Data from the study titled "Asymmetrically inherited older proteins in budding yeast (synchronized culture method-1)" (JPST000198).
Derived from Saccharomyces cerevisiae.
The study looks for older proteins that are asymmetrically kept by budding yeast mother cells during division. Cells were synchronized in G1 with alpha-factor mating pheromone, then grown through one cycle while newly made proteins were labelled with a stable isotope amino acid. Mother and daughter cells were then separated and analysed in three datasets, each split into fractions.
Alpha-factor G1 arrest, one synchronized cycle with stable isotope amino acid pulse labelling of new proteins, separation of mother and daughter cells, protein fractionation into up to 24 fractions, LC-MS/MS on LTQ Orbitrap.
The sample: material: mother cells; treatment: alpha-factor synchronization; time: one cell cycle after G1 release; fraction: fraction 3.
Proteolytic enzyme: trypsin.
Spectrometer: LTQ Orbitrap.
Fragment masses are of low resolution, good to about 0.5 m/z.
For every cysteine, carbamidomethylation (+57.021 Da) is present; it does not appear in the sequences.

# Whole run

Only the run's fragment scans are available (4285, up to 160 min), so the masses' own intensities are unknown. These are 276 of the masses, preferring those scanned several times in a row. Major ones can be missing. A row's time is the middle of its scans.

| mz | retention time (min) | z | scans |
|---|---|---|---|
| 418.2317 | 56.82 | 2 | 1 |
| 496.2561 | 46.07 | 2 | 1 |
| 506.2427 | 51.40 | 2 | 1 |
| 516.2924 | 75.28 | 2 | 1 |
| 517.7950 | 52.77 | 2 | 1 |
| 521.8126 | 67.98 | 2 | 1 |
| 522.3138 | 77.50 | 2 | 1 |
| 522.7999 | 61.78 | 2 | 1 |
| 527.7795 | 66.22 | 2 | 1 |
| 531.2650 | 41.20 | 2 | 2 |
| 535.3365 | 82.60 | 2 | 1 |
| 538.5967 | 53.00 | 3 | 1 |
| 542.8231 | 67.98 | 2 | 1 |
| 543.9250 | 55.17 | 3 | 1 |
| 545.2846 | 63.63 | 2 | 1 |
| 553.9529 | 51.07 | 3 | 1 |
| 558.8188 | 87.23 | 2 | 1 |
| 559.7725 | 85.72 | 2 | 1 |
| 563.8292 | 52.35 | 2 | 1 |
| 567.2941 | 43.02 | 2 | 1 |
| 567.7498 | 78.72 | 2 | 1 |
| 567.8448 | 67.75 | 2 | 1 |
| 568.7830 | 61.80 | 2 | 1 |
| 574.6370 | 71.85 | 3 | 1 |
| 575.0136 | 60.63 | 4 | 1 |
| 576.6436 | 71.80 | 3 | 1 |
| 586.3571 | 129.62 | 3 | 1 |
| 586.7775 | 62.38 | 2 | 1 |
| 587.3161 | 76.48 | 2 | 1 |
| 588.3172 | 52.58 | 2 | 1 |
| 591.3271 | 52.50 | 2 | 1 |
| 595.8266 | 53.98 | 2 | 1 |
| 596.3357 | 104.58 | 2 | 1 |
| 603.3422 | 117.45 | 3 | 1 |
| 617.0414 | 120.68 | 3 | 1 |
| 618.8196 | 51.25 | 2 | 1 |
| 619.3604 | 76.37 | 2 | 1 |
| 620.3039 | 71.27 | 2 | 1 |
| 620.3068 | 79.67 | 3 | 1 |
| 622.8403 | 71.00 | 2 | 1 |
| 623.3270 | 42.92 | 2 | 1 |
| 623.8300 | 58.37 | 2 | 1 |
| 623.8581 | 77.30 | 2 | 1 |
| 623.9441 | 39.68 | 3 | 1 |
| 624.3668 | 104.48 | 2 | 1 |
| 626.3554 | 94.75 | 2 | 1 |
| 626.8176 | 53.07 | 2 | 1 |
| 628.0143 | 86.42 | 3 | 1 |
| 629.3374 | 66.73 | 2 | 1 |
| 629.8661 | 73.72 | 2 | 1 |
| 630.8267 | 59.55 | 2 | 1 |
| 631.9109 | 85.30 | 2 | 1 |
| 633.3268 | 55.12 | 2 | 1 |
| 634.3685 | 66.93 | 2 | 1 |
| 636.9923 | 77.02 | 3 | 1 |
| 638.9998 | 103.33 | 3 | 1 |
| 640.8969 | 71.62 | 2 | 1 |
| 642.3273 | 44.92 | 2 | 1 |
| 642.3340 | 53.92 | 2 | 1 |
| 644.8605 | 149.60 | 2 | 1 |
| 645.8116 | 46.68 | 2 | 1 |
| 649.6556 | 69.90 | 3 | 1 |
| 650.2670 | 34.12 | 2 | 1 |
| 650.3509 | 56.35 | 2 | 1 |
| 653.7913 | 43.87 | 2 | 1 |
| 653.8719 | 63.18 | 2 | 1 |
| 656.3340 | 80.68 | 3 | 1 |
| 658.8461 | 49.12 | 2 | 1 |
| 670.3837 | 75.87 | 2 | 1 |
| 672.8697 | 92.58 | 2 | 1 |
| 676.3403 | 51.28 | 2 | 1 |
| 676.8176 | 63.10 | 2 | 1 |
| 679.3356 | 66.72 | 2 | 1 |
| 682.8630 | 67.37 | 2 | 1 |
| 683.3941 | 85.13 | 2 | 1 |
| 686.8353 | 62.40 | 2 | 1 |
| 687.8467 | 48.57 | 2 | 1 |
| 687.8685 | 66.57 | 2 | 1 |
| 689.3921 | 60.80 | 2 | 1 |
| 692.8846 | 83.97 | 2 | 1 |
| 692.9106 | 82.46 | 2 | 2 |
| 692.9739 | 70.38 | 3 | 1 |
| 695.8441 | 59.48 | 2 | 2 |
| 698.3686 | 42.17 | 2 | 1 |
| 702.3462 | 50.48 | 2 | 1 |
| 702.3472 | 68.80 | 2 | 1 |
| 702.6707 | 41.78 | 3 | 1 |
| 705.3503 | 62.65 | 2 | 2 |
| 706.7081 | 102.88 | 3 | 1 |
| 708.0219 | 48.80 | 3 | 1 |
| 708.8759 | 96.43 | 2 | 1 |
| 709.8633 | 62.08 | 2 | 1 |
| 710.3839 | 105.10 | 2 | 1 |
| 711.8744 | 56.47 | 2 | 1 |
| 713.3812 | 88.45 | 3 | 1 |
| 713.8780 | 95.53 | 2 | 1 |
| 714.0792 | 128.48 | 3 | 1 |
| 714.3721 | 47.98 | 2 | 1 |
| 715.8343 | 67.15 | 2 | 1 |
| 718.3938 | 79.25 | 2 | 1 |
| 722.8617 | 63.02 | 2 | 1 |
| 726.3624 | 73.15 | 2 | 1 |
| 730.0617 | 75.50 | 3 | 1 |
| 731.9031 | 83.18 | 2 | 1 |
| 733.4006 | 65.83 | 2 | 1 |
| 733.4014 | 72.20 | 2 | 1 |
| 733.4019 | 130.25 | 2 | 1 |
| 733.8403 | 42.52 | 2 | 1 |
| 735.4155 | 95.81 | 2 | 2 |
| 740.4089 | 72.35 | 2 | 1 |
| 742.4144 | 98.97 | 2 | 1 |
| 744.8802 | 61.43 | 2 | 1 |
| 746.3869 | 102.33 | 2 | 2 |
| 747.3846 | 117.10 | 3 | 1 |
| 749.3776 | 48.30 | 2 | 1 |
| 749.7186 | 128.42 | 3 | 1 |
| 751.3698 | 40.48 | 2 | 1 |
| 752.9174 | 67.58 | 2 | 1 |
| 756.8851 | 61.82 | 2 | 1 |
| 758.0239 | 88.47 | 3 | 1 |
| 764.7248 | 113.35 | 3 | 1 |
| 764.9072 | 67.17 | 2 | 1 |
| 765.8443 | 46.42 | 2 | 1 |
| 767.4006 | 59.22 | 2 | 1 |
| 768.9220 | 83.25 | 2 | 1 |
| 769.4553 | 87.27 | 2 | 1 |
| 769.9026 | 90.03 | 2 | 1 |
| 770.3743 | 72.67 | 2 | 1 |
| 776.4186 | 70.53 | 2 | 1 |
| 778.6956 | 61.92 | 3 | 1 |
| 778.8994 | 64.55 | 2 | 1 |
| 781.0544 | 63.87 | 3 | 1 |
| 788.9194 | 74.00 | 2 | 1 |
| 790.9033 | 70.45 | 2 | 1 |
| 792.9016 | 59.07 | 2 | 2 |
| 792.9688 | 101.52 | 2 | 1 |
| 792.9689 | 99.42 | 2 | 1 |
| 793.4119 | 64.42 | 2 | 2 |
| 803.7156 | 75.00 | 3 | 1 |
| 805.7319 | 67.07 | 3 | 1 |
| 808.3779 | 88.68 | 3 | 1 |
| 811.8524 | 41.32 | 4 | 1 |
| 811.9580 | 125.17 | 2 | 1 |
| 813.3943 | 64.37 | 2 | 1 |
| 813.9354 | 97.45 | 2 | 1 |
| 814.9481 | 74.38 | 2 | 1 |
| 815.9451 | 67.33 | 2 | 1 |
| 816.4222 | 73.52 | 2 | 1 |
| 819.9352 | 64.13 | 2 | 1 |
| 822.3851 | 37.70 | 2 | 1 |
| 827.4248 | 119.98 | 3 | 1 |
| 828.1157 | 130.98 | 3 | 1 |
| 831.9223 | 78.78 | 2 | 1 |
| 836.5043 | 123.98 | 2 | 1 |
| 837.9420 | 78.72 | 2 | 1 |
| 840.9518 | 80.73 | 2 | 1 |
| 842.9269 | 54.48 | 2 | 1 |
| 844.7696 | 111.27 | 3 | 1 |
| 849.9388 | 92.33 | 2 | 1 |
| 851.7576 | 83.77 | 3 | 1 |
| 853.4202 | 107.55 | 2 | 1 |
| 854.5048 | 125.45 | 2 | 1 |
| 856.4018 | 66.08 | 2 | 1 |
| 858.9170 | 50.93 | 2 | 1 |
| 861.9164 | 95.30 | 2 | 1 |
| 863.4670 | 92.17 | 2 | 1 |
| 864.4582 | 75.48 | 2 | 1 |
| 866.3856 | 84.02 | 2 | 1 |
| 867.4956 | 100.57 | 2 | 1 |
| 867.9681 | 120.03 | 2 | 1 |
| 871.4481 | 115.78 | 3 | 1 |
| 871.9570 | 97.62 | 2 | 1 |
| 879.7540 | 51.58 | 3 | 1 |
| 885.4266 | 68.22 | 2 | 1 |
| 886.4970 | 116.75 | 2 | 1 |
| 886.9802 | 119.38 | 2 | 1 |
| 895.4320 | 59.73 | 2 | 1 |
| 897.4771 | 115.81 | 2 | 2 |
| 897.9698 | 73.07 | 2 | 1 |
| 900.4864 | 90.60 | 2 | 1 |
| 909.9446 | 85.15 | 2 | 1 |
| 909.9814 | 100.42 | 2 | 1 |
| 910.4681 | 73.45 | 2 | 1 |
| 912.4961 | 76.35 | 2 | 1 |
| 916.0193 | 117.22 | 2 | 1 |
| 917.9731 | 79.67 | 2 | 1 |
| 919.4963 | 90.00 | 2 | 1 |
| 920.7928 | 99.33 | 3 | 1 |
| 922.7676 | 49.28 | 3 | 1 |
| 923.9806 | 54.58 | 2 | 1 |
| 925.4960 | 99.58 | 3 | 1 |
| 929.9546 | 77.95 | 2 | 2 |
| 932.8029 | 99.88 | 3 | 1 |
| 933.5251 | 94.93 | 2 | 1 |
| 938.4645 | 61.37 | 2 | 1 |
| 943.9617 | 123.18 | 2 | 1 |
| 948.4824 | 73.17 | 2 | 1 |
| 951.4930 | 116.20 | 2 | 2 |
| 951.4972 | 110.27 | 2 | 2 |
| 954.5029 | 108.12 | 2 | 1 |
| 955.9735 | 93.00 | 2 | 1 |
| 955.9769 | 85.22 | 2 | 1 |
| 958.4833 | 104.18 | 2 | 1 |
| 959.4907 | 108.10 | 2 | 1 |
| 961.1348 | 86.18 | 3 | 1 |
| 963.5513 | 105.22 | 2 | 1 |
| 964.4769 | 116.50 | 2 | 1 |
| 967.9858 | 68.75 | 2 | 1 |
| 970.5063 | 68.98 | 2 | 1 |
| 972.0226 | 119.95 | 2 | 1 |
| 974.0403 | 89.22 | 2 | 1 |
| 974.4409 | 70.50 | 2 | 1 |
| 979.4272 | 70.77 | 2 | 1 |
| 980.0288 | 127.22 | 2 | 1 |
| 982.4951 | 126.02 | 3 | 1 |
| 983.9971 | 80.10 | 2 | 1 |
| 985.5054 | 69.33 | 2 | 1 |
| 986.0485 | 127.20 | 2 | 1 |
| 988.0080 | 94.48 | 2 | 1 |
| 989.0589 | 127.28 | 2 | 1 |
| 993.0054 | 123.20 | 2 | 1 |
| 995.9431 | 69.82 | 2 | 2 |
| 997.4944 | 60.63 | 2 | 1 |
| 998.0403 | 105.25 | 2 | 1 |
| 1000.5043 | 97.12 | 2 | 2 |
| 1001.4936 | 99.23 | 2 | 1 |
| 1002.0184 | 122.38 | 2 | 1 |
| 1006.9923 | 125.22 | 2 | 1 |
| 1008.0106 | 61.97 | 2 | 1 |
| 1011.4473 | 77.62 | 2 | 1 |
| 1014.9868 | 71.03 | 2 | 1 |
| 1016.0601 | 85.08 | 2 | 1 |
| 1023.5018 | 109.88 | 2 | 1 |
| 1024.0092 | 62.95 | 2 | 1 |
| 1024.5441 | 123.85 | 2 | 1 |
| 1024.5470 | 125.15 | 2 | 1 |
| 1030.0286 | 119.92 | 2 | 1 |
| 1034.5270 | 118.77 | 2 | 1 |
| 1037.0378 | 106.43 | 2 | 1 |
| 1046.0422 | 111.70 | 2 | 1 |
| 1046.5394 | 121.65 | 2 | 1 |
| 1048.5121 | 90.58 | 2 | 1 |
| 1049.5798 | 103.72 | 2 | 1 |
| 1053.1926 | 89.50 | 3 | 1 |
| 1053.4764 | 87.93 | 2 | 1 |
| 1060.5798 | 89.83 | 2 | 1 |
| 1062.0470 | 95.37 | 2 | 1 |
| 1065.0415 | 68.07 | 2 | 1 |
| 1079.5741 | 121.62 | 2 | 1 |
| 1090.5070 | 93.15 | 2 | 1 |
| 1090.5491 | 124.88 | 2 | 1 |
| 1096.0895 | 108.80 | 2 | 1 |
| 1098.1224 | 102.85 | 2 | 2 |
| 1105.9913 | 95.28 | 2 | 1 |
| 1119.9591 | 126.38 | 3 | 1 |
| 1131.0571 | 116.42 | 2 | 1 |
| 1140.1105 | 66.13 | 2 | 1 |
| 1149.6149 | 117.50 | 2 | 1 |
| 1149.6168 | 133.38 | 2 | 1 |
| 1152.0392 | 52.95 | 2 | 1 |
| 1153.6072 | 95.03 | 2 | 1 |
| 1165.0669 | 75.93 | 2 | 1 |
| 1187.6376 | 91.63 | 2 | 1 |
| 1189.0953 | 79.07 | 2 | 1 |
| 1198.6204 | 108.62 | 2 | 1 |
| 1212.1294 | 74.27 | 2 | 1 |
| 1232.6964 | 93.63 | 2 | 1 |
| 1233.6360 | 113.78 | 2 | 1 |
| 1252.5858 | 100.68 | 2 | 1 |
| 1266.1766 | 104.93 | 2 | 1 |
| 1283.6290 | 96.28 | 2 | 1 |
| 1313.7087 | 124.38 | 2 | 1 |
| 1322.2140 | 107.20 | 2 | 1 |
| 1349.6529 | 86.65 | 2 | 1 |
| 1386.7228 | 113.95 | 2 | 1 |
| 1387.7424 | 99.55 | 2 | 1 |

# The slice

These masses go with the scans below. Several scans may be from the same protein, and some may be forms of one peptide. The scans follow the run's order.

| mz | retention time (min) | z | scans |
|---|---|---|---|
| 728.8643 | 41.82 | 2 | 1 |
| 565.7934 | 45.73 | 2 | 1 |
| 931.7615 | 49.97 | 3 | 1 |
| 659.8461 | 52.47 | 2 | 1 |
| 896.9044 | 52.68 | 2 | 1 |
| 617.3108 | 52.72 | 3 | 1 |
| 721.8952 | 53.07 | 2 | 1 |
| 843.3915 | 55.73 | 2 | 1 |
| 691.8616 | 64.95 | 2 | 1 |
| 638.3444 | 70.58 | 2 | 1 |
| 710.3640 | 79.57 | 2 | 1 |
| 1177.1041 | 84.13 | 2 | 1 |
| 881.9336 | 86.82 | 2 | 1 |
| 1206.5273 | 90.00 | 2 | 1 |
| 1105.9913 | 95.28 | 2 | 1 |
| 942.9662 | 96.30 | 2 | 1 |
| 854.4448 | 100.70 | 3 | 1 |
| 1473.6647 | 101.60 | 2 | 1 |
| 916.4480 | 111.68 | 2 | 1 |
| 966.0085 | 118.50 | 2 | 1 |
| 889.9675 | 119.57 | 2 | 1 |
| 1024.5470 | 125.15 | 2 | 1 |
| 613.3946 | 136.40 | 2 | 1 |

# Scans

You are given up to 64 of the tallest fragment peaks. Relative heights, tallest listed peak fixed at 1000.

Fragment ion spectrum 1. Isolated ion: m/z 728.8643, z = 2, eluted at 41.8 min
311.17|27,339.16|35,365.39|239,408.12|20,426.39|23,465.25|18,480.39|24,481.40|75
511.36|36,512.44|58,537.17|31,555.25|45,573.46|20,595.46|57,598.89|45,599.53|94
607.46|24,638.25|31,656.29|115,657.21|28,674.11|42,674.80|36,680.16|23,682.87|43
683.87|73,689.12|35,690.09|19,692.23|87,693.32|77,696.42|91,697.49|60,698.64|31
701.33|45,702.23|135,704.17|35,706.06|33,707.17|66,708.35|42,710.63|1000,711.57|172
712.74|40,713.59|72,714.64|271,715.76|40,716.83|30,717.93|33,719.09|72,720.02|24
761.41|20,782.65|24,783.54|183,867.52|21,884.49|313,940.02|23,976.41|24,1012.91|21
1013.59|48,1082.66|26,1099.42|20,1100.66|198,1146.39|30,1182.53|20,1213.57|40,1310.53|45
Candidates:
1. ENISETSTNSLQK[Label:13C(6)] (prob. 99%)
Peak labels: 339.16 = b3-H2O, 426.39 = b4-H2O, 481.40 = y4, 555.25 = b5-H2O, 573.46 = b5, 595.46 = y5, 607.46 = y11^2, 656.29 = b6-H2O, 657.21 = b6-H2O+i, 696.42 = y6, 761.41 = b7, 783.54 = y7, 867.52 = y8-NH3, 884.49 = y8, 976.41 = b9, 1013.59 = y9, 1082.66 = y10-H2O, 1100.66 = y10

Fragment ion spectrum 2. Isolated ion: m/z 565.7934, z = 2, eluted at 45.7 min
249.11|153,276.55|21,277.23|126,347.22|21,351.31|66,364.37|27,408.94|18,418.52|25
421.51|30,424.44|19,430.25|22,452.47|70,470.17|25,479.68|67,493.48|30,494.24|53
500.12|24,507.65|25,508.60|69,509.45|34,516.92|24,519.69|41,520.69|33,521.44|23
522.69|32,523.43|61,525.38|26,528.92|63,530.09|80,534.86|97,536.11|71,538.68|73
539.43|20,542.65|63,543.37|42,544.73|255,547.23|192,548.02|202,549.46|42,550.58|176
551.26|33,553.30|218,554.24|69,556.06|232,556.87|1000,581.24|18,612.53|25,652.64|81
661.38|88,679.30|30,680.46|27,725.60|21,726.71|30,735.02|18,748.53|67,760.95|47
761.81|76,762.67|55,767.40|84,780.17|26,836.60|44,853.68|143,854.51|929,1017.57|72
Candidates:
1. IYSDEATGLR[Label:13C(6)] (prob. 99%)
Peak labels: 249.11 = a2, 277.23 = b2, 351.31 = y3, 364.37 = b3, 452.47 = y4, 523.43 = y5, 556.87 = p-H2O^2, 652.64 = y6, 661.38 = b6-H2O, 679.30 = b6, 767.40 = y7, 854.51 = y8, 1017.57 = y9

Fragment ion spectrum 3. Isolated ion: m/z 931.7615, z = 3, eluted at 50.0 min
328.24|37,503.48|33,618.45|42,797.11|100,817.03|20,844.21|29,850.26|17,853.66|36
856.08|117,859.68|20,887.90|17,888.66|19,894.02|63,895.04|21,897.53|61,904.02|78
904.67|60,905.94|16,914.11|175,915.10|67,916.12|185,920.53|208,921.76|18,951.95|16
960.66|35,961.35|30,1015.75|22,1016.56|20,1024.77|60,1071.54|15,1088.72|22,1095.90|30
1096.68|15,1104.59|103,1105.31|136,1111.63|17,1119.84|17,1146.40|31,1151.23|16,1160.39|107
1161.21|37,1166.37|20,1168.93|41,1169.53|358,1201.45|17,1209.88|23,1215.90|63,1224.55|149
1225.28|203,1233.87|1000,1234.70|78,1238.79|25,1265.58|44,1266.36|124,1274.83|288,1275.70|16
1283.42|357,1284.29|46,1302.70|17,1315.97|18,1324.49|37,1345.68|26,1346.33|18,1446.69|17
Candidates:
1. NNVEECQITISKEEEEQDDKEVK (prob. 99%)
Peak labels: 328.24 = b3, 503.48 = y4, 618.45 = y5, 797.11 = y13^2, 853.66 = y14^2, 856.08 = y21^3, 904.02 = y15^2, 960.66 = y16^2, 1024.77 = y17^2, 1104.59 = y18^2, 1160.39 = y19-H2O^2 or y19-NH3^2, 1169.53 = y19^2, 1224.55 = y20-H2O^2, 1233.87 = y20^2, 1265.58 = b21-H2O^2, 1266.36 = b21-NH3^2, 1274.83 = b21^2, 1283.42 = y21^2

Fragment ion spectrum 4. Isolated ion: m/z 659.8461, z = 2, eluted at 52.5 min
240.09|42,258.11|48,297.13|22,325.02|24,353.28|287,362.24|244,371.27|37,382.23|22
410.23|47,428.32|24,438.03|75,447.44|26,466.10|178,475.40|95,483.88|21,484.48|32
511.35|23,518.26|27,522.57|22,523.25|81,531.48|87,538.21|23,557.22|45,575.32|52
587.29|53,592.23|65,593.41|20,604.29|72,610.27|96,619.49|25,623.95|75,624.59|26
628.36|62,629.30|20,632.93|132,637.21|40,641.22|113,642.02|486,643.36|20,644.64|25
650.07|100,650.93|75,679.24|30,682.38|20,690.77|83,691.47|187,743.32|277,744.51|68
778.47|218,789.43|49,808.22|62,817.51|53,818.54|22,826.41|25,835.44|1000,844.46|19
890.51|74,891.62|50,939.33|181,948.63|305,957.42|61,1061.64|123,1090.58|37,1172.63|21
Candidates:
1. EQLLGSSEISQK (prob. 99%)
Peak labels: 240.09 = b2-H2O, 353.28 = b3-H2O, 362.24 = y3, 371.27 = b3, 475.40 = y4, 484.48 = b4, 523.25 = b5-H2O, 531.48 = y10^2, 604.29 = y5, 610.27 = b6-H2O, 628.36 = b6, 629.30 = b6+i, 691.47 = y6, 778.47 = y7, 817.51 = y8-H2O, 826.41 = b8-H2O, 835.44 = y8, 844.46 = b8, 948.63 = y9, 957.42 = b9, 1061.64 = y10

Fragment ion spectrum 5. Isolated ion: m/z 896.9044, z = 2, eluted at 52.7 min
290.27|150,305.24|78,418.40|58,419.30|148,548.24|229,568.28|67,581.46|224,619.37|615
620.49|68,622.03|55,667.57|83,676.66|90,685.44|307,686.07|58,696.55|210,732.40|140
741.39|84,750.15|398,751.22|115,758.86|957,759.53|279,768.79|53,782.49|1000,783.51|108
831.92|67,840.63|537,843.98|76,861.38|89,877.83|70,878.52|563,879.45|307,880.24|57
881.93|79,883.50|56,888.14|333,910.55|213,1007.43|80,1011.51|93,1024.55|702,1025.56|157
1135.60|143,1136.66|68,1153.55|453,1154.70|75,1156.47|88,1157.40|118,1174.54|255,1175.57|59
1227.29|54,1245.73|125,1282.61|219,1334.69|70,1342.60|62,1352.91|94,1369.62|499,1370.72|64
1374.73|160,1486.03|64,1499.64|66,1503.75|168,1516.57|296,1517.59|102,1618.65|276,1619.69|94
Candidates:
1. IYFSEENKYAEEDR (prob. 99%)
Peak labels: 290.27 = y2, 419.30 = y3, 548.24 = y4, 568.28 = y9-H2O^2, 619.37 = y5, 620.49 = y5+i, 685.44 = y11^2, 741.39 = a6, 758.86 = y12^2, 782.49 = y6, 783.51 = y6+i, 840.63 = y13^2, 883.50 = b7, 888.14 = p-H2O^2, 910.55 = y7, 1007.43 = y8-NH3, 1011.51 = b8, 1024.55 = y8, 1025.56 = y8+i, 1135.60 = y9-H2O, 1153.55 = y9, 1154.70 = y9+i, 1156.47 = b9-H2O, 1174.54 = b9, 1175.57 = b9+i, 1245.73 = b10, 1282.61 = y10, 1369.62 = y11, 1370.72 = y11+i, 1374.73 = b11, 1499.64 = y12-NH3, 1503.75 = b12, 1516.57 = y12, 1517.59 = y12+i, 1618.65 = b13, 1619.69 = b13+i

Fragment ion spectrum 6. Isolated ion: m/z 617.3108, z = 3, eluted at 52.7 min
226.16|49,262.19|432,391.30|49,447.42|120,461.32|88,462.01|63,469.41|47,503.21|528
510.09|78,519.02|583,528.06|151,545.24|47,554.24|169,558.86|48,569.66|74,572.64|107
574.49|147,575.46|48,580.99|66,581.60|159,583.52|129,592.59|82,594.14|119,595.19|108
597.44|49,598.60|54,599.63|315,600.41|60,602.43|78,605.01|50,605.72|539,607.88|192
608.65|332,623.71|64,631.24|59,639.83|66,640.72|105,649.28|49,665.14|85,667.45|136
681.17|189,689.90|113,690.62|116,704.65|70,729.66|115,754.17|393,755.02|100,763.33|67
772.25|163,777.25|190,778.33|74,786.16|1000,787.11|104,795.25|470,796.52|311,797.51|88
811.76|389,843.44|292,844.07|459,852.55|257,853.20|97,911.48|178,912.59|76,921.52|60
Candidates:
1. EVDKRPTIDEIYEDK (prob. 99%)
Peak labels: 262.19 = y2, 391.30 = y3, 447.42 = y7-H2O^2, 461.32 = b8-H2O^2, 503.21 = y12^3, 519.02 = b9-H2O^2, 528.06 = b9^2, 554.24 = y4, 574.49 = y14^3, 583.52 = b10-H2O^2, 592.59 = b10^2, 667.45 = y5, 689.90 = y11^2, 754.17 = y12^2, 786.16 = b13-H2O^2, 795.25 = b13^2, 796.52 = y6, 797.51 = y6+i, 811.76 = y13^2, 843.44 = b14-H2O^2, 911.48 = y7, 912.59 = y7+i

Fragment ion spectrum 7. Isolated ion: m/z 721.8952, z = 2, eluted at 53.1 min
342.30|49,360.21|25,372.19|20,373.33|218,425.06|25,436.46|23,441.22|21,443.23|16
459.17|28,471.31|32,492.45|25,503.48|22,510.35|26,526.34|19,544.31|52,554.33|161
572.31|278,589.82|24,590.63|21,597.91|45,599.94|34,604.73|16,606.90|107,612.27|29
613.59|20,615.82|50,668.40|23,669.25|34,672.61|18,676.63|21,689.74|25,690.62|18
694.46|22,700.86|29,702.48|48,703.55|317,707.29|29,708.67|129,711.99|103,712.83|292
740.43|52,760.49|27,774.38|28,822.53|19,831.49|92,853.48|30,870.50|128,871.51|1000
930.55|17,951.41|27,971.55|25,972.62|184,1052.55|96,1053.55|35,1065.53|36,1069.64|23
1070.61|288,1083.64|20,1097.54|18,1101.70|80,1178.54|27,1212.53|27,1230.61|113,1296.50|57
Candidates:
1. VIEETPAPNLPEK[Label:13C(6)] (prob. 99%)
Peak labels: 342.30 = b3, 436.46 = y8^2, 471.31 = b4, 492.45 = y4, 544.31 = a5, 554.33 = b5-H2O, 572.31 = b5, 606.90 = y11-H2O^2, 669.25 = b6, 703.55 = y6, 712.83 = p-H2O^2, 740.43 = b7, 853.48 = y8-H2O, 871.51 = y8, 951.41 = b9, 972.62 = y9, 1083.64 = y10-H2O, 1101.70 = y10, 1230.61 = y11

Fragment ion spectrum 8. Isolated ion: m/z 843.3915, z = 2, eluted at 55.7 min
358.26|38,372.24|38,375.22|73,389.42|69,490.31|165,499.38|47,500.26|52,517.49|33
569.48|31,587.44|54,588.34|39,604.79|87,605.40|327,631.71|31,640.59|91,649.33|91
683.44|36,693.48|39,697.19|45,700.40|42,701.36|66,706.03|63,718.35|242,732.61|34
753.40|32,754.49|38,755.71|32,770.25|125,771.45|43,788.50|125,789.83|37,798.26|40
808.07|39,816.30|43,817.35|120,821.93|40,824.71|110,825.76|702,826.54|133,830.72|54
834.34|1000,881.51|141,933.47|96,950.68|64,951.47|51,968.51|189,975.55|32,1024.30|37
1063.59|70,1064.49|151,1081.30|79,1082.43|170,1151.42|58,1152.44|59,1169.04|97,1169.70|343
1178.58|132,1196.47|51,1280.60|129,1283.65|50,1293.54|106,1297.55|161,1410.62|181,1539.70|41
Candidates:
1. QFIQSNSYIDDNNK (prob. 99%)
Peak labels: 358.26 = y3-NH3, 372.24 = b3-NH3, 375.22 = y3, 389.42 = b3, 490.31 = y4, 499.38 = b4-H2O, 500.26 = b4-NH3, 517.49 = b4, 605.40 = y5, 640.59 = y11-H2O^2, 649.33 = y11^2, 706.03 = y12^2, 718.35 = y6 or b6, 788.50 = b7-NH3, 834.34 = p-H2O^2, 881.51 = y7, 968.51 = y8 or b8, 1063.59 = b9-H2O, 1064.49 = b9-NH3 or y9-H2O, 1082.43 = y9, 1151.42 = y10-H2O, 1152.44 = y10-NH3, 1169.70 = y10, 1178.58 = b10-H2O, 1196.47 = b10, 1280.60 = y11-NH3, 1283.65 = a11, 1293.54 = b11-H2O, 1297.55 = y11, 1410.62 = y12

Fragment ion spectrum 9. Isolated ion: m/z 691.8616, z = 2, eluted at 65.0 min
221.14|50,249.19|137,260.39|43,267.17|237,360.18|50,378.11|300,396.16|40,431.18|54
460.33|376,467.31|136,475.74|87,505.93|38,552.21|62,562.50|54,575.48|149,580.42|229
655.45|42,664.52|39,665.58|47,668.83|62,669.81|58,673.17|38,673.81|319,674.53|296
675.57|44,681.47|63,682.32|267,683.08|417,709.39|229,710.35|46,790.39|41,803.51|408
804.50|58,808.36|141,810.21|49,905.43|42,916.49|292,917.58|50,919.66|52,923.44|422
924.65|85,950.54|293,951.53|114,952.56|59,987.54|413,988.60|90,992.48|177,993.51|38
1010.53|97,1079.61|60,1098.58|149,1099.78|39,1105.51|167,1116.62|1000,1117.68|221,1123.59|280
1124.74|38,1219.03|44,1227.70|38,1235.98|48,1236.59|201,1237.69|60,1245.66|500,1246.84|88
Candidates:
1. HEEALEVDSLIK (prob. 99%)
Peak labels: 249.19 = b2-H2O, 267.17 = b2, 378.11 = b3-H2O, 396.16 = b3, 460.33 = y4, 467.31 = b4, 552.21 = a5, 575.48 = y5, 580.42 = b5, 674.53 = y6, 675.57 = y6+i, 683.08 = p-H2O^2, 709.39 = b6, 710.35 = b6+i, 790.39 = b7-H2O, 803.51 = y7, 804.50 = y7+i, 808.36 = b7, 905.43 = b8-H2O, 916.49 = y8, 917.58 = y8+i, 923.44 = b8, 987.54 = y9, 988.60 = y9+i, 992.48 = b9-H2O, 993.51 = b9-H2O+i, 1010.53 = b9, 1098.58 = y10-H2O, 1105.51 = b10-H2O, 1116.62 = y10, 1117.68 = y10+i, 1123.59 = b10, 1124.74 = b10+i, 1227.70 = y11-H2O, 1236.59 = b11, 1237.69 = b11+i, 1245.66 = y11, 1246.84 = y11+i

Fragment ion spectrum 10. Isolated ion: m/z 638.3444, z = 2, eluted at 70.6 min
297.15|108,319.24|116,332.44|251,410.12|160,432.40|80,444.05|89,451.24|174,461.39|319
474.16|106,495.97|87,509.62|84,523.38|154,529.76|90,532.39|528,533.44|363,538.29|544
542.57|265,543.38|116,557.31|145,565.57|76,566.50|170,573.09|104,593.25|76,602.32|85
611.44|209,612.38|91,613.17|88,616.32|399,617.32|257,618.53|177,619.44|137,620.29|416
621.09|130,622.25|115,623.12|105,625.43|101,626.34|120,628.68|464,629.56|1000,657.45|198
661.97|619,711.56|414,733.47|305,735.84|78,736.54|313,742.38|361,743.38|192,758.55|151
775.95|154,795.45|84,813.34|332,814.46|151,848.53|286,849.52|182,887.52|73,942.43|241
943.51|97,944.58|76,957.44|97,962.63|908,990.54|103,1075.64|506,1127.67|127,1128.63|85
Candidates:
1. SLINDSLTLGDK (prob. 99%)
Peak labels: 319.24 = y3, 432.40 = y4, 538.29 = y10^2, 543.38 = b5, 629.56 = p-H2O^2, 733.47 = y7, 848.53 = y8, 849.52 = y8+i, 962.63 = y9, 1075.64 = y10

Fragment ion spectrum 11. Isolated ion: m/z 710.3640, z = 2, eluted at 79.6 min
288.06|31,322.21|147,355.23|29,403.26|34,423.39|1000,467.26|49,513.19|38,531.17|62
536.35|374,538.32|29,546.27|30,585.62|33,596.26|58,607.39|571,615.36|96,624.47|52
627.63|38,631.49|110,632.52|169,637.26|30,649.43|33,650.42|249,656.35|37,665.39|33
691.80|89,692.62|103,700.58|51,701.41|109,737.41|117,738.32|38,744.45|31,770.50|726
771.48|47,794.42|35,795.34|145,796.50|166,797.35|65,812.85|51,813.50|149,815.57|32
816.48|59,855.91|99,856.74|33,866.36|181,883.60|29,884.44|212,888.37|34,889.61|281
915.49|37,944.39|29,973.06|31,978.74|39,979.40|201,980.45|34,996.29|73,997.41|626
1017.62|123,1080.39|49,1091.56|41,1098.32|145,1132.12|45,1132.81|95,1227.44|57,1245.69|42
Candidates: no peptide assigned

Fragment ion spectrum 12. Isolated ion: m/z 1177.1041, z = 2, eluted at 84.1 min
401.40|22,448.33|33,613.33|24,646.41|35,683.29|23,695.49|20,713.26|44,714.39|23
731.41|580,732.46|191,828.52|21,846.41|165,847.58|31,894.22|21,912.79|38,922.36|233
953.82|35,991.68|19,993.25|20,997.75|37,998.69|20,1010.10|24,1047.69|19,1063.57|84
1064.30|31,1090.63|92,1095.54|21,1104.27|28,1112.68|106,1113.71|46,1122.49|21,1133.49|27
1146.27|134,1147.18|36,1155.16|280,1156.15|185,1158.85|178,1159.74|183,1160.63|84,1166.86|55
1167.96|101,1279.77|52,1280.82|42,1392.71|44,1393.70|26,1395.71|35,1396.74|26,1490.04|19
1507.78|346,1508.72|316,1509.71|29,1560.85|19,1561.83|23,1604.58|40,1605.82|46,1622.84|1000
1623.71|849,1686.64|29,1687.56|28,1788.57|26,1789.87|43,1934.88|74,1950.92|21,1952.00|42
Candidates:
1. LNPADRPTATELLDDPWITSK (prob. 99%)
Peak labels: 448.33 = y4, 731.41 = y6, 732.46 = y6+i, 828.52 = y7-H2O, 846.41 = y7, 922.36 = y16^2, 1010.10 = b18^2, 1063.57 = y19^2, 1167.96 = p-H2O^2, 1279.77 = b12, 1280.82 = b12+i, 1392.71 = b13, 1393.70 = b13+i, 1507.78 = b14, 1508.72 = b14+i, 1605.82 = b15-NH3, 1622.84 = b15, 1623.71 = b15+i

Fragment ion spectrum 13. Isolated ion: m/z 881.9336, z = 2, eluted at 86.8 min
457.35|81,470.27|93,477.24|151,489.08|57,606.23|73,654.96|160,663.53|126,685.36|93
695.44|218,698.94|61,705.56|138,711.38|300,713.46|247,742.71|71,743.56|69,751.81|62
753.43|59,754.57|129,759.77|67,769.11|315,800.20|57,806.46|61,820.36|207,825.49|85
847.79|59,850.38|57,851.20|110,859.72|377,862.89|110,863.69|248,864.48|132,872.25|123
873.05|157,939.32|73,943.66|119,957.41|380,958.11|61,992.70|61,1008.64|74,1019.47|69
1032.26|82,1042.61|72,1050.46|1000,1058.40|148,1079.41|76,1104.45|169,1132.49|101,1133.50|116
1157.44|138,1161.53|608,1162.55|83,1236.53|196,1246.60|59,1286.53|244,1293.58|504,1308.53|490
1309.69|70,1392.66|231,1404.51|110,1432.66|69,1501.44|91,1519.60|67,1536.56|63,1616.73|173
Candidates:
1. ILDIFGFHDVESQDK (prob. 99%)
Peak labels: 470.27 = y8-H2O^2, 477.24 = y4, 606.23 = y5, 654.96 = y11^2, 711.38 = y12^2, 769.11 = y13^2, 806.46 = b7, 820.36 = y7, 825.49 = y14^2, 873.05 = p-H2O^2, 939.32 = y8-H2O, 957.41 = y8, 1058.40 = b9, 1104.45 = y9, 1157.44 = b10, 1161.53 = y10, 1162.55 = y10+i, 1286.53 = b11, 1308.53 = y11, 1309.69 = y11+i, 1519.60 = y13-NH3, 1536.56 = y13, 1616.73 = b14

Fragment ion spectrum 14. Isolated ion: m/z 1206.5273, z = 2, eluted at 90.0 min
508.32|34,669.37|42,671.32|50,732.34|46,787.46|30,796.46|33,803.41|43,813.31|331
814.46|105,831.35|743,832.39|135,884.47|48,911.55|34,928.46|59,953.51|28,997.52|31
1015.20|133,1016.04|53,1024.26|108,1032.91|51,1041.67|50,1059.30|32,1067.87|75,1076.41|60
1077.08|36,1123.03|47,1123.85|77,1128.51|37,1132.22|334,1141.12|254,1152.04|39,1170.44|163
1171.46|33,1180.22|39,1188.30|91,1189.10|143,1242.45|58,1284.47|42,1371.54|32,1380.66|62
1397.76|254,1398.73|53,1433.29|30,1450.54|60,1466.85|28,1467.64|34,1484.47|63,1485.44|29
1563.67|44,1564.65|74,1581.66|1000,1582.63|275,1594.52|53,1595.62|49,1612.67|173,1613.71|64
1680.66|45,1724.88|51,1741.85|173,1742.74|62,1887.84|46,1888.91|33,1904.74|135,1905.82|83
Candidates:
1. CGFHETVPLENLSQEYCSEI (prob. 99%)
Peak labels: 508.32 = y4, 671.32 = y5, 732.34 = b6, 803.41 = a7, 813.31 = b7-H2O, 814.46 = b7-H2O+i, 831.35 = b7, 832.39 = b7+i, 1015.20 = y8, 1016.04 = y8+i, 1128.51 = y9, 1141.12 = b19^2, 1170.44 = b10, 1171.46 = b10+i, 1242.45 = y10, 1284.47 = b11, 1371.54 = y11, 1380.66 = b12-NH3, 1397.76 = b12, 1398.73 = b12+i, 1563.67 = y13-H2O, 1564.65 = y13-NH3, 1581.66 = y13, 1582.63 = y13+i, 1594.52 = b14-H2O, 1612.67 = b14, 1613.71 = b14+i, 1680.66 = y14, 1741.85 = b15, 1742.74 = b15+i, 1887.84 = b16-NH3, 1888.91 = b16-NH3+i, 1904.74 = b16, 1905.82 = b16+i

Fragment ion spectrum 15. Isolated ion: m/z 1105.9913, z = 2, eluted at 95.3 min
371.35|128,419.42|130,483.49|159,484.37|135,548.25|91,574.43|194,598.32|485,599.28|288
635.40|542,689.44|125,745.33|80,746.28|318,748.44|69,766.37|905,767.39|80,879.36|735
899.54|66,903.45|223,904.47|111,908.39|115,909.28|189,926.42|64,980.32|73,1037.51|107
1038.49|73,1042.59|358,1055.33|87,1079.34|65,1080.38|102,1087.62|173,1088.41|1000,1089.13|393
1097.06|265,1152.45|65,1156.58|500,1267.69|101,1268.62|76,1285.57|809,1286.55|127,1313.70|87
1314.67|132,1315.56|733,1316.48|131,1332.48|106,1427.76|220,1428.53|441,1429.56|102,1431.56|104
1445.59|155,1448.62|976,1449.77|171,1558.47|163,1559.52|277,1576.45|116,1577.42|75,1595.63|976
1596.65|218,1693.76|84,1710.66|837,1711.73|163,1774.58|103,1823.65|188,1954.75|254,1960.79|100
Candidates:
1. QQMIDFYENYIMSENASK (prob. 99%)
Peak labels: 419.42 = y4, 548.25 = y5, 598.32 = b5-H2O, 635.40 = y6, 745.33 = b6-H2O, 746.28 = b6-NH3, 748.44 = y7-H2O, 766.37 = y7, 767.39 = y7+i, 879.36 = y8, 903.45 = y15-H2O^2, 908.39 = b7-H2O, 909.28 = b7-NH3, 926.42 = b7, 1037.51 = b8-H2O, 1042.59 = y9, 1055.33 = b8, 1097.06 = p-H2O^2, 1152.45 = b9-NH3, 1156.58 = y10, 1267.69 = y11-H2O, 1285.57 = y11, 1286.55 = y11+i, 1314.67 = b10-H2O, 1315.56 = b10-NH3, 1316.48 = b10-NH3+i, 1332.48 = b10, 1427.76 = b11-H2O, 1428.53 = b11-NH3, 1429.56 = b11-NH3+i, 1431.56 = y12-NH3, 1445.59 = b11, 1448.62 = y12, 1449.77 = y12+i, 1559.52 = b12-NH3, 1576.45 = b12, 1577.42 = b12+i, 1595.63 = y13, 1596.65 = y13+i, 1693.76 = y14-NH3, 1710.66 = y14, 1711.73 = y14+i, 1823.65 = y15, 1954.75 = y16, 1960.79 = b16-NH3

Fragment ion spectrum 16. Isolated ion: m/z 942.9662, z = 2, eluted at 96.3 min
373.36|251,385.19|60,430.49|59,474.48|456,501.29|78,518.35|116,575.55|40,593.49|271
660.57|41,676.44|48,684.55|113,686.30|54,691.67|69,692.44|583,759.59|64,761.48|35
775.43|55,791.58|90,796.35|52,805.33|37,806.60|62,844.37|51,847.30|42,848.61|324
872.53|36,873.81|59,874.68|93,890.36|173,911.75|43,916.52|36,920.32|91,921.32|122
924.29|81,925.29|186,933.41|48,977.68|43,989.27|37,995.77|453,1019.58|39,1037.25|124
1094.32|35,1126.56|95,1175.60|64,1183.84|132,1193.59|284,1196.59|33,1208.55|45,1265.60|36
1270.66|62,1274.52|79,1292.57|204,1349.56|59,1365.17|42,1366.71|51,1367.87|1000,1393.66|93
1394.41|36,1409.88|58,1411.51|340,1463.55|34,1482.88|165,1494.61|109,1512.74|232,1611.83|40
Candidates:
1. WSEDPSGMFGVVLTPTR[Label:13C(6)] (prob. 99%)
Peak labels: 385.19 = b3-H2O, 518.35 = b4, 575.55 = y5-H2O, 593.49 = y5, 684.55 = y13^2 or b6-H2O, 692.44 = y6, 791.58 = y7, 806.60 = y15^2, 848.61 = y8, 872.53 = b8-H2O, 890.36 = b8, 977.68 = y9-H2O, 995.77 = y9, 1019.58 = b9-H2O, 1037.25 = b9, 1094.32 = b10, 1126.56 = y10, 1175.60 = b11-H2O, 1183.84 = y11, 1193.59 = b11, 1270.66 = y12, 1274.52 = b12-H2O, 1292.57 = b12, 1367.87 = y13, 1482.88 = y14, 1611.83 = y15

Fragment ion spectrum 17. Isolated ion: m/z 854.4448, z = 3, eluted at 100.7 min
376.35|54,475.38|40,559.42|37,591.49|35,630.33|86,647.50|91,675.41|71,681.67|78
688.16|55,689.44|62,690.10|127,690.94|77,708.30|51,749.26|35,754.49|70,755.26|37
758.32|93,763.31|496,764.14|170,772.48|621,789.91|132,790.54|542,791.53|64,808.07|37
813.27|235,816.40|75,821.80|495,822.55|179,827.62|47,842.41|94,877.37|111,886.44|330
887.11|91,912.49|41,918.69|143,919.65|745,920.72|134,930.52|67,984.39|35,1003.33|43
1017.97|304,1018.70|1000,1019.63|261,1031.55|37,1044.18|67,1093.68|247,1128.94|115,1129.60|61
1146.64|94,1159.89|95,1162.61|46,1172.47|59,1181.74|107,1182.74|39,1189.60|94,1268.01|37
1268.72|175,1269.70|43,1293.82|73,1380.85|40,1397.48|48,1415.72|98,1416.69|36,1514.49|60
Candidates:
1. TAFLEEVQRIDQNLNWQKSNK (prob. 90%)
Peak labels: 630.33 = y10^2, 688.16 = y11^2, 790.54 = y6 or b7, 886.44 = y14^2 or b15^2, 918.69 = b8, 1017.97 = y8

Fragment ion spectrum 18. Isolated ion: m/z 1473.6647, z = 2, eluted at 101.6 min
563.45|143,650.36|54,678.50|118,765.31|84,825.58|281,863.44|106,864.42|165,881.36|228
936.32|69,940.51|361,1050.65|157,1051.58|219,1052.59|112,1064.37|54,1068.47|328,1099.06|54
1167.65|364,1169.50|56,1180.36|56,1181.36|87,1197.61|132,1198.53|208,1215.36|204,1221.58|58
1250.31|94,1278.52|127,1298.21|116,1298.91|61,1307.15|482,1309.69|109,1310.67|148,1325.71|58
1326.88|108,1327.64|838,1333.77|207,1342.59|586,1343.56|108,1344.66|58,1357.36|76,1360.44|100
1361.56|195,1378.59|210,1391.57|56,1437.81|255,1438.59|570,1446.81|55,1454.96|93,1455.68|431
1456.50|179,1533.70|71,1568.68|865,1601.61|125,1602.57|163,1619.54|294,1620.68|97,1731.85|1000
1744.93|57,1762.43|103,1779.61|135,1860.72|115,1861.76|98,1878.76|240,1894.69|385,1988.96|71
Candidates:
1. YVAGGGYNVGNYYLQCVQDFDSETVK (prob. 99%)
Peak labels: 563.45 = y5, 650.36 = b7-H2O, 678.50 = y6, 765.31 = b8-NH3, 825.58 = y7, 863.44 = b9-H2O, 864.42 = b9-NH3, 881.36 = b9, 940.51 = y8, 1051.58 = y9-NH3, 1068.47 = y9, 1167.65 = y10, 1197.61 = b12-H2O, 1198.53 = b12-NH3, 1215.36 = b12, 1221.58 = y20^2, 1250.31 = y21^2, 1278.52 = y22^2, 1298.21 = y23-H2O^2, 1307.15 = y23^2, 1309.69 = y11-H2O, 1310.67 = y11-NH3, 1327.64 = y11, 1333.77 = y24-H2O^2, 1342.59 = y24^2, 1360.44 = b13-H2O, 1361.56 = b13-NH3, 1378.59 = b13, 1438.59 = y12-NH3, 1455.68 = y12, 1456.50 = y12+i, 1568.68 = y13, 1601.61 = b15-H2O, 1602.57 = b15-NH3, 1619.54 = b15, 1620.68 = b15+i, 1731.85 = y14, 1779.61 = b16, 1860.72 = b17-H2O, 1878.76 = b17, 1894.69 = y15, 1988.96 = b18-H2O

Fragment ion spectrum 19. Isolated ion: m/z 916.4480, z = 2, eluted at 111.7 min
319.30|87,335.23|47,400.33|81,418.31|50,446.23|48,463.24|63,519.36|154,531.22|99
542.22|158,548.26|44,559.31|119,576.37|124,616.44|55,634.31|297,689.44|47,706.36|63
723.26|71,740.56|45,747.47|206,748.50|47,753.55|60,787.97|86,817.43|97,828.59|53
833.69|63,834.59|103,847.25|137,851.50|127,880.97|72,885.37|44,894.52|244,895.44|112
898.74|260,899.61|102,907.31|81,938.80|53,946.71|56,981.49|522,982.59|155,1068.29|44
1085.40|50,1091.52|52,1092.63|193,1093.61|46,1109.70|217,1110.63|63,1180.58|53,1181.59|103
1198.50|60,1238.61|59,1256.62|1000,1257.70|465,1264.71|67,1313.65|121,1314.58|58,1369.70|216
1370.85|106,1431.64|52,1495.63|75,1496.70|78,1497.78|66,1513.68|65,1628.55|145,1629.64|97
Candidates:
1. YGNQIFQSFLDTVDGK (prob. 99%)
Peak labels: 319.30 = y3, 335.23 = b3, 400.33 = y4-H2O, 418.31 = y4, 446.23 = b4-NH3, 463.24 = b4, 519.36 = y5, 548.26 = a5, 559.31 = b5-NH3, 576.37 = b5, 616.44 = y6-H2O, 634.31 = y6, 706.36 = b6-NH3, 723.26 = b6, 740.56 = y13-H2O^2, 747.47 = y7, 748.50 = y7+i, 851.50 = b7, 894.52 = y8, 895.44 = y8+i, 907.31 = p-H2O^2, 981.49 = y9, 982.59 = y9+i, 1085.40 = b9, 1091.52 = y10-H2O, 1092.63 = y10-NH3, 1093.61 = y10-NH3+i, 1109.70 = y10, 1110.63 = y10+i, 1180.58 = b10-H2O, 1181.59 = b10-NH3, 1198.50 = b10, 1238.61 = y11-H2O, 1256.62 = y11, 1257.70 = y11+i, 1313.65 = b11, 1314.58 = b11+i, 1369.70 = y12, 1370.85 = y12+i, 1495.63 = b13-H2O, 1496.70 = b13-NH3, 1513.68 = b13

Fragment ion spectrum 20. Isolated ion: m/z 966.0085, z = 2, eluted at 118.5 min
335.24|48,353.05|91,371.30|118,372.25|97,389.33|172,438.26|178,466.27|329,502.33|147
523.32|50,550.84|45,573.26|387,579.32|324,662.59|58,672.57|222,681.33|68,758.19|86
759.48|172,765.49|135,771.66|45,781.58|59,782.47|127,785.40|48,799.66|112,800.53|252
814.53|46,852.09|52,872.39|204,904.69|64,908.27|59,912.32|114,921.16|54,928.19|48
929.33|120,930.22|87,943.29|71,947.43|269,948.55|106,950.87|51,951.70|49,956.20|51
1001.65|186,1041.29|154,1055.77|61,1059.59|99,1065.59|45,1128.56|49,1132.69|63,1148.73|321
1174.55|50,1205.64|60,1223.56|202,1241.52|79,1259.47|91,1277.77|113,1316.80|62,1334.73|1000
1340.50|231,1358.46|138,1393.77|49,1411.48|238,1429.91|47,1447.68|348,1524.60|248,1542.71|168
Candidates:
1. EPSGIIGEFESLVAIQNK (prob. 99%)
Peak labels: 353.05 = b4-H2O, 371.30 = b4 or y3-H2O, 389.33 = y3, 466.27 = b5-H2O, 502.33 = y4, 573.26 = y5, 579.32 = b6-H2O, 672.57 = y6, 765.49 = b8-H2O, 785.40 = y7, 800.53 = y15-H2O^2, 872.39 = y8, 1001.65 = y9, 1059.59 = b10, 1128.56 = b11-H2O, 1148.73 = y10, 1241.52 = b12-H2O, 1259.47 = b12, 1277.77 = y11, 1316.80 = y12-H2O, 1334.73 = y12, 1447.68 = y13, 1542.71 = b15

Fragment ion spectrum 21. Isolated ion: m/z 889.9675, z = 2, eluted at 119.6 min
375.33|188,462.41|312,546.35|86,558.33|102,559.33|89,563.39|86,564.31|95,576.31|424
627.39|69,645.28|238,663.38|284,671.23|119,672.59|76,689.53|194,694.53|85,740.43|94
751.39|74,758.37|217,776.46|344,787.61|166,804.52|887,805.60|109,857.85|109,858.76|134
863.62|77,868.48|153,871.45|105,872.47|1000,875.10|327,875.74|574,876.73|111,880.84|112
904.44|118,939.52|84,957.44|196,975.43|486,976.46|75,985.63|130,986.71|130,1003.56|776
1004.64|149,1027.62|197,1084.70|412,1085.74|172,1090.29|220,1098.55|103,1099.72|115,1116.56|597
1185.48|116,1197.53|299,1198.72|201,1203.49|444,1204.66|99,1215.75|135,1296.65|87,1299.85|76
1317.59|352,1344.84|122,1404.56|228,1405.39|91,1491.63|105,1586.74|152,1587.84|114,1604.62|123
Candidates:
1. SSFLEVIQADLNSSIR (prob. 99%)
Peak labels: 375.33 = y3, 462.41 = y4, 546.35 = b5-H2O, 558.33 = y5-H2O, 564.31 = b5, 576.31 = y5, 645.28 = b6-H2O, 663.38 = b6, 689.53 = y6, 758.37 = b7-H2O, 776.46 = b7, 804.52 = y7, 805.60 = y7+i, 875.74 = y8, 876.73 = y8+i, 880.84 = p-H2O^2, 904.44 = b8, 957.44 = b9-H2O, 975.43 = b9, 976.46 = b9+i, 1003.56 = y9, 1004.64 = y9+i, 1098.55 = y10-H2O, 1116.56 = y10, 1203.49 = b11, 1204.66 = b11+i, 1215.75 = y11, 1299.85 = b12-H2O, 1317.59 = b12, 1344.84 = y12, 1404.56 = b13, 1405.39 = b13+i, 1491.63 = b14, 1586.74 = b15-H2O or y14-H2O, 1604.62 = b15 or y14

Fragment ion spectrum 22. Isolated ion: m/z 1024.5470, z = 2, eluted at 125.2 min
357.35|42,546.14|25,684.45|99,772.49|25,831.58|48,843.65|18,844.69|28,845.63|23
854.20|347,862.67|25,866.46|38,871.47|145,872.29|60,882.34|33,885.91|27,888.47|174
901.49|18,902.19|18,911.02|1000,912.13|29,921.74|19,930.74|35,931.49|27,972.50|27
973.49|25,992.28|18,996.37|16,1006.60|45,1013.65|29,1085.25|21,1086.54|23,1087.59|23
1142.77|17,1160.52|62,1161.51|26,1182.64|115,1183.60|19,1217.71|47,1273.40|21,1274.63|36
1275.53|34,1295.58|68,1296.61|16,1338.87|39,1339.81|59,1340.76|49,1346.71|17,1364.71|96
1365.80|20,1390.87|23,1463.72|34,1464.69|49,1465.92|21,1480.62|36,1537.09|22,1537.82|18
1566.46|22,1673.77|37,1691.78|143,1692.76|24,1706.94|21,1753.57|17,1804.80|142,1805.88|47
Candidates:
1. LDLPEGQLFFGFPMVLPK (prob. 99%)
Peak labels: 357.35 = y3, 684.45 = y6, 831.58 = y7, 854.20 = y15^2, 866.46 = b8, 871.47 = y8-NH3, 872.29 = y8-NH3+i, 888.47 = y8, 1013.65 = b9, 1160.52 = b10, 1161.51 = b10+i, 1182.64 = y10, 1183.60 = y10+i, 1217.71 = b11, 1295.58 = y11, 1296.61 = y11+i, 1346.71 = b12-H2O, 1364.71 = b12, 1365.80 = b12+i, 1463.72 = y13-NH3, 1480.62 = y13, 1673.77 = b15-H2O, 1691.78 = b15, 1692.76 = b15+i, 1706.94 = y15, 1804.80 = b16, 1805.88 = b16+i

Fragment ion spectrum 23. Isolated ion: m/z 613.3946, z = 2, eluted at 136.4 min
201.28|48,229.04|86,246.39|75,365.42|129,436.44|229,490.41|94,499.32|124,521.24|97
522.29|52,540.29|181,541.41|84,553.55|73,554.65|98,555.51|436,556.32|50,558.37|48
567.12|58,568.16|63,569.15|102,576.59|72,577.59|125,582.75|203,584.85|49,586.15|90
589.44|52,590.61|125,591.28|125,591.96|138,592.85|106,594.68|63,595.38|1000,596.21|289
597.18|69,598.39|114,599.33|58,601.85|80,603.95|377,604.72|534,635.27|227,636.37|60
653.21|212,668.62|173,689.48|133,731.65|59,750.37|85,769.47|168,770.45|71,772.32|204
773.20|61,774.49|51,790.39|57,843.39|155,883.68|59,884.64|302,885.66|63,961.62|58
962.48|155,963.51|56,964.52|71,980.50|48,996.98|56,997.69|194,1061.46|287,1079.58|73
Candidates: unidentified

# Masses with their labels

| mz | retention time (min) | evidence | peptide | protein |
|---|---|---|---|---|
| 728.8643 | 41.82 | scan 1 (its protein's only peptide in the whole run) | ENISETSTNSLQK[Label:13C(6)] | VTA1 (rests on one peptide) |
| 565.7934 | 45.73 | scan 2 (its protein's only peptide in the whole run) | IYSDEATGLR[Label:13C(6)] | SBH1 (rests on one peptide) |
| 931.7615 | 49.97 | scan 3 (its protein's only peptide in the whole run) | NNVEECQITISKEEEEQDDKEVK | LAM5 (rests on one peptide) |
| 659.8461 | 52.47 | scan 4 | EQLLGSSEISQK | YGR111W |
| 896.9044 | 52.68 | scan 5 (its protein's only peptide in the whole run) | IYFSEENKYAEEDR | LSM1 (rests on one peptide) |
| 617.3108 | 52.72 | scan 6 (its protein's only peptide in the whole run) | EVDKRPTIDEIYEDK | PSK2 (rests on one peptide) |
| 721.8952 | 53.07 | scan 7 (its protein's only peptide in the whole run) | VIEETPAPNLPEK[Label:13C(6)] | DUR1,2 (rests on one peptide) |
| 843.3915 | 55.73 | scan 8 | QFIQSNSYIDDNNK | YOL057W |
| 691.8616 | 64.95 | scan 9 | HEEALEVDSLIK | STE23 |
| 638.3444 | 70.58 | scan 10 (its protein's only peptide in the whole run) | SLINDSLTLGDK | GCN2 (rests on one peptide) |
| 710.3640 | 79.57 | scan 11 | no label | - |
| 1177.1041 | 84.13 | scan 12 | LNPADRPTATELLDDPWITSK | CMK2 |
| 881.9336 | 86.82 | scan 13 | ILDIFGFHDVESQDK | YOL057W |
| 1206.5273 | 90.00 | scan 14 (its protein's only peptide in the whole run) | CGFHETVPLENLSQEYCSEI | YBR096W (rests on one peptide) |
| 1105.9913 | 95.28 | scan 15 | QQMIDFYENYIMSENASK | STE23 |
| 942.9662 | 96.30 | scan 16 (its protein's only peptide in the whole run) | WSEDPSGMFGVVLTPTR[Label:13C(6)] | DBP8 (rests on one peptide) |
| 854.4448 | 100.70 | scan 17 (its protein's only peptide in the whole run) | TAFLEEVQRIDQNLNWQKSNK | SSY5 (rests on one peptide) |
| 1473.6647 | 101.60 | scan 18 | YVAGGGYNVGNYYLQCVQDFDSETVK | RVS161 |
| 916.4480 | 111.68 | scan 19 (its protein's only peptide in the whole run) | YGNQIFQSFLDTVDGK | ORC3 (rests on one peptide) |
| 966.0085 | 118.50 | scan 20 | EPSGIIGEFESLVAIQNK | YOL057W |
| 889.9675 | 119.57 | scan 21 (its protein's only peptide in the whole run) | SSFLEVIQADLNSSIR | MTQ2 (rests on one peptide) |
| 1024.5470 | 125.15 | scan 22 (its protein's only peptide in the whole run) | LDLPEGQLFFGFPMVLPK | UFD1 (rests on one peptide) |
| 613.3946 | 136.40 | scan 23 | no label | - |

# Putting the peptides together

- Scans 8, 13 and 20: 3 peptides of Probable dipeptidyl peptidase 3 (YOL057W, Q08225). These scans cover residues 329-346, 533-547 and 676-689 of its 711 residues.
- Scans 9 and 15: 2 peptides of A-factor-processing enzyme (STE23, Q06010). These scans cover residues 745-756 and 943-960 of its 1027 residues.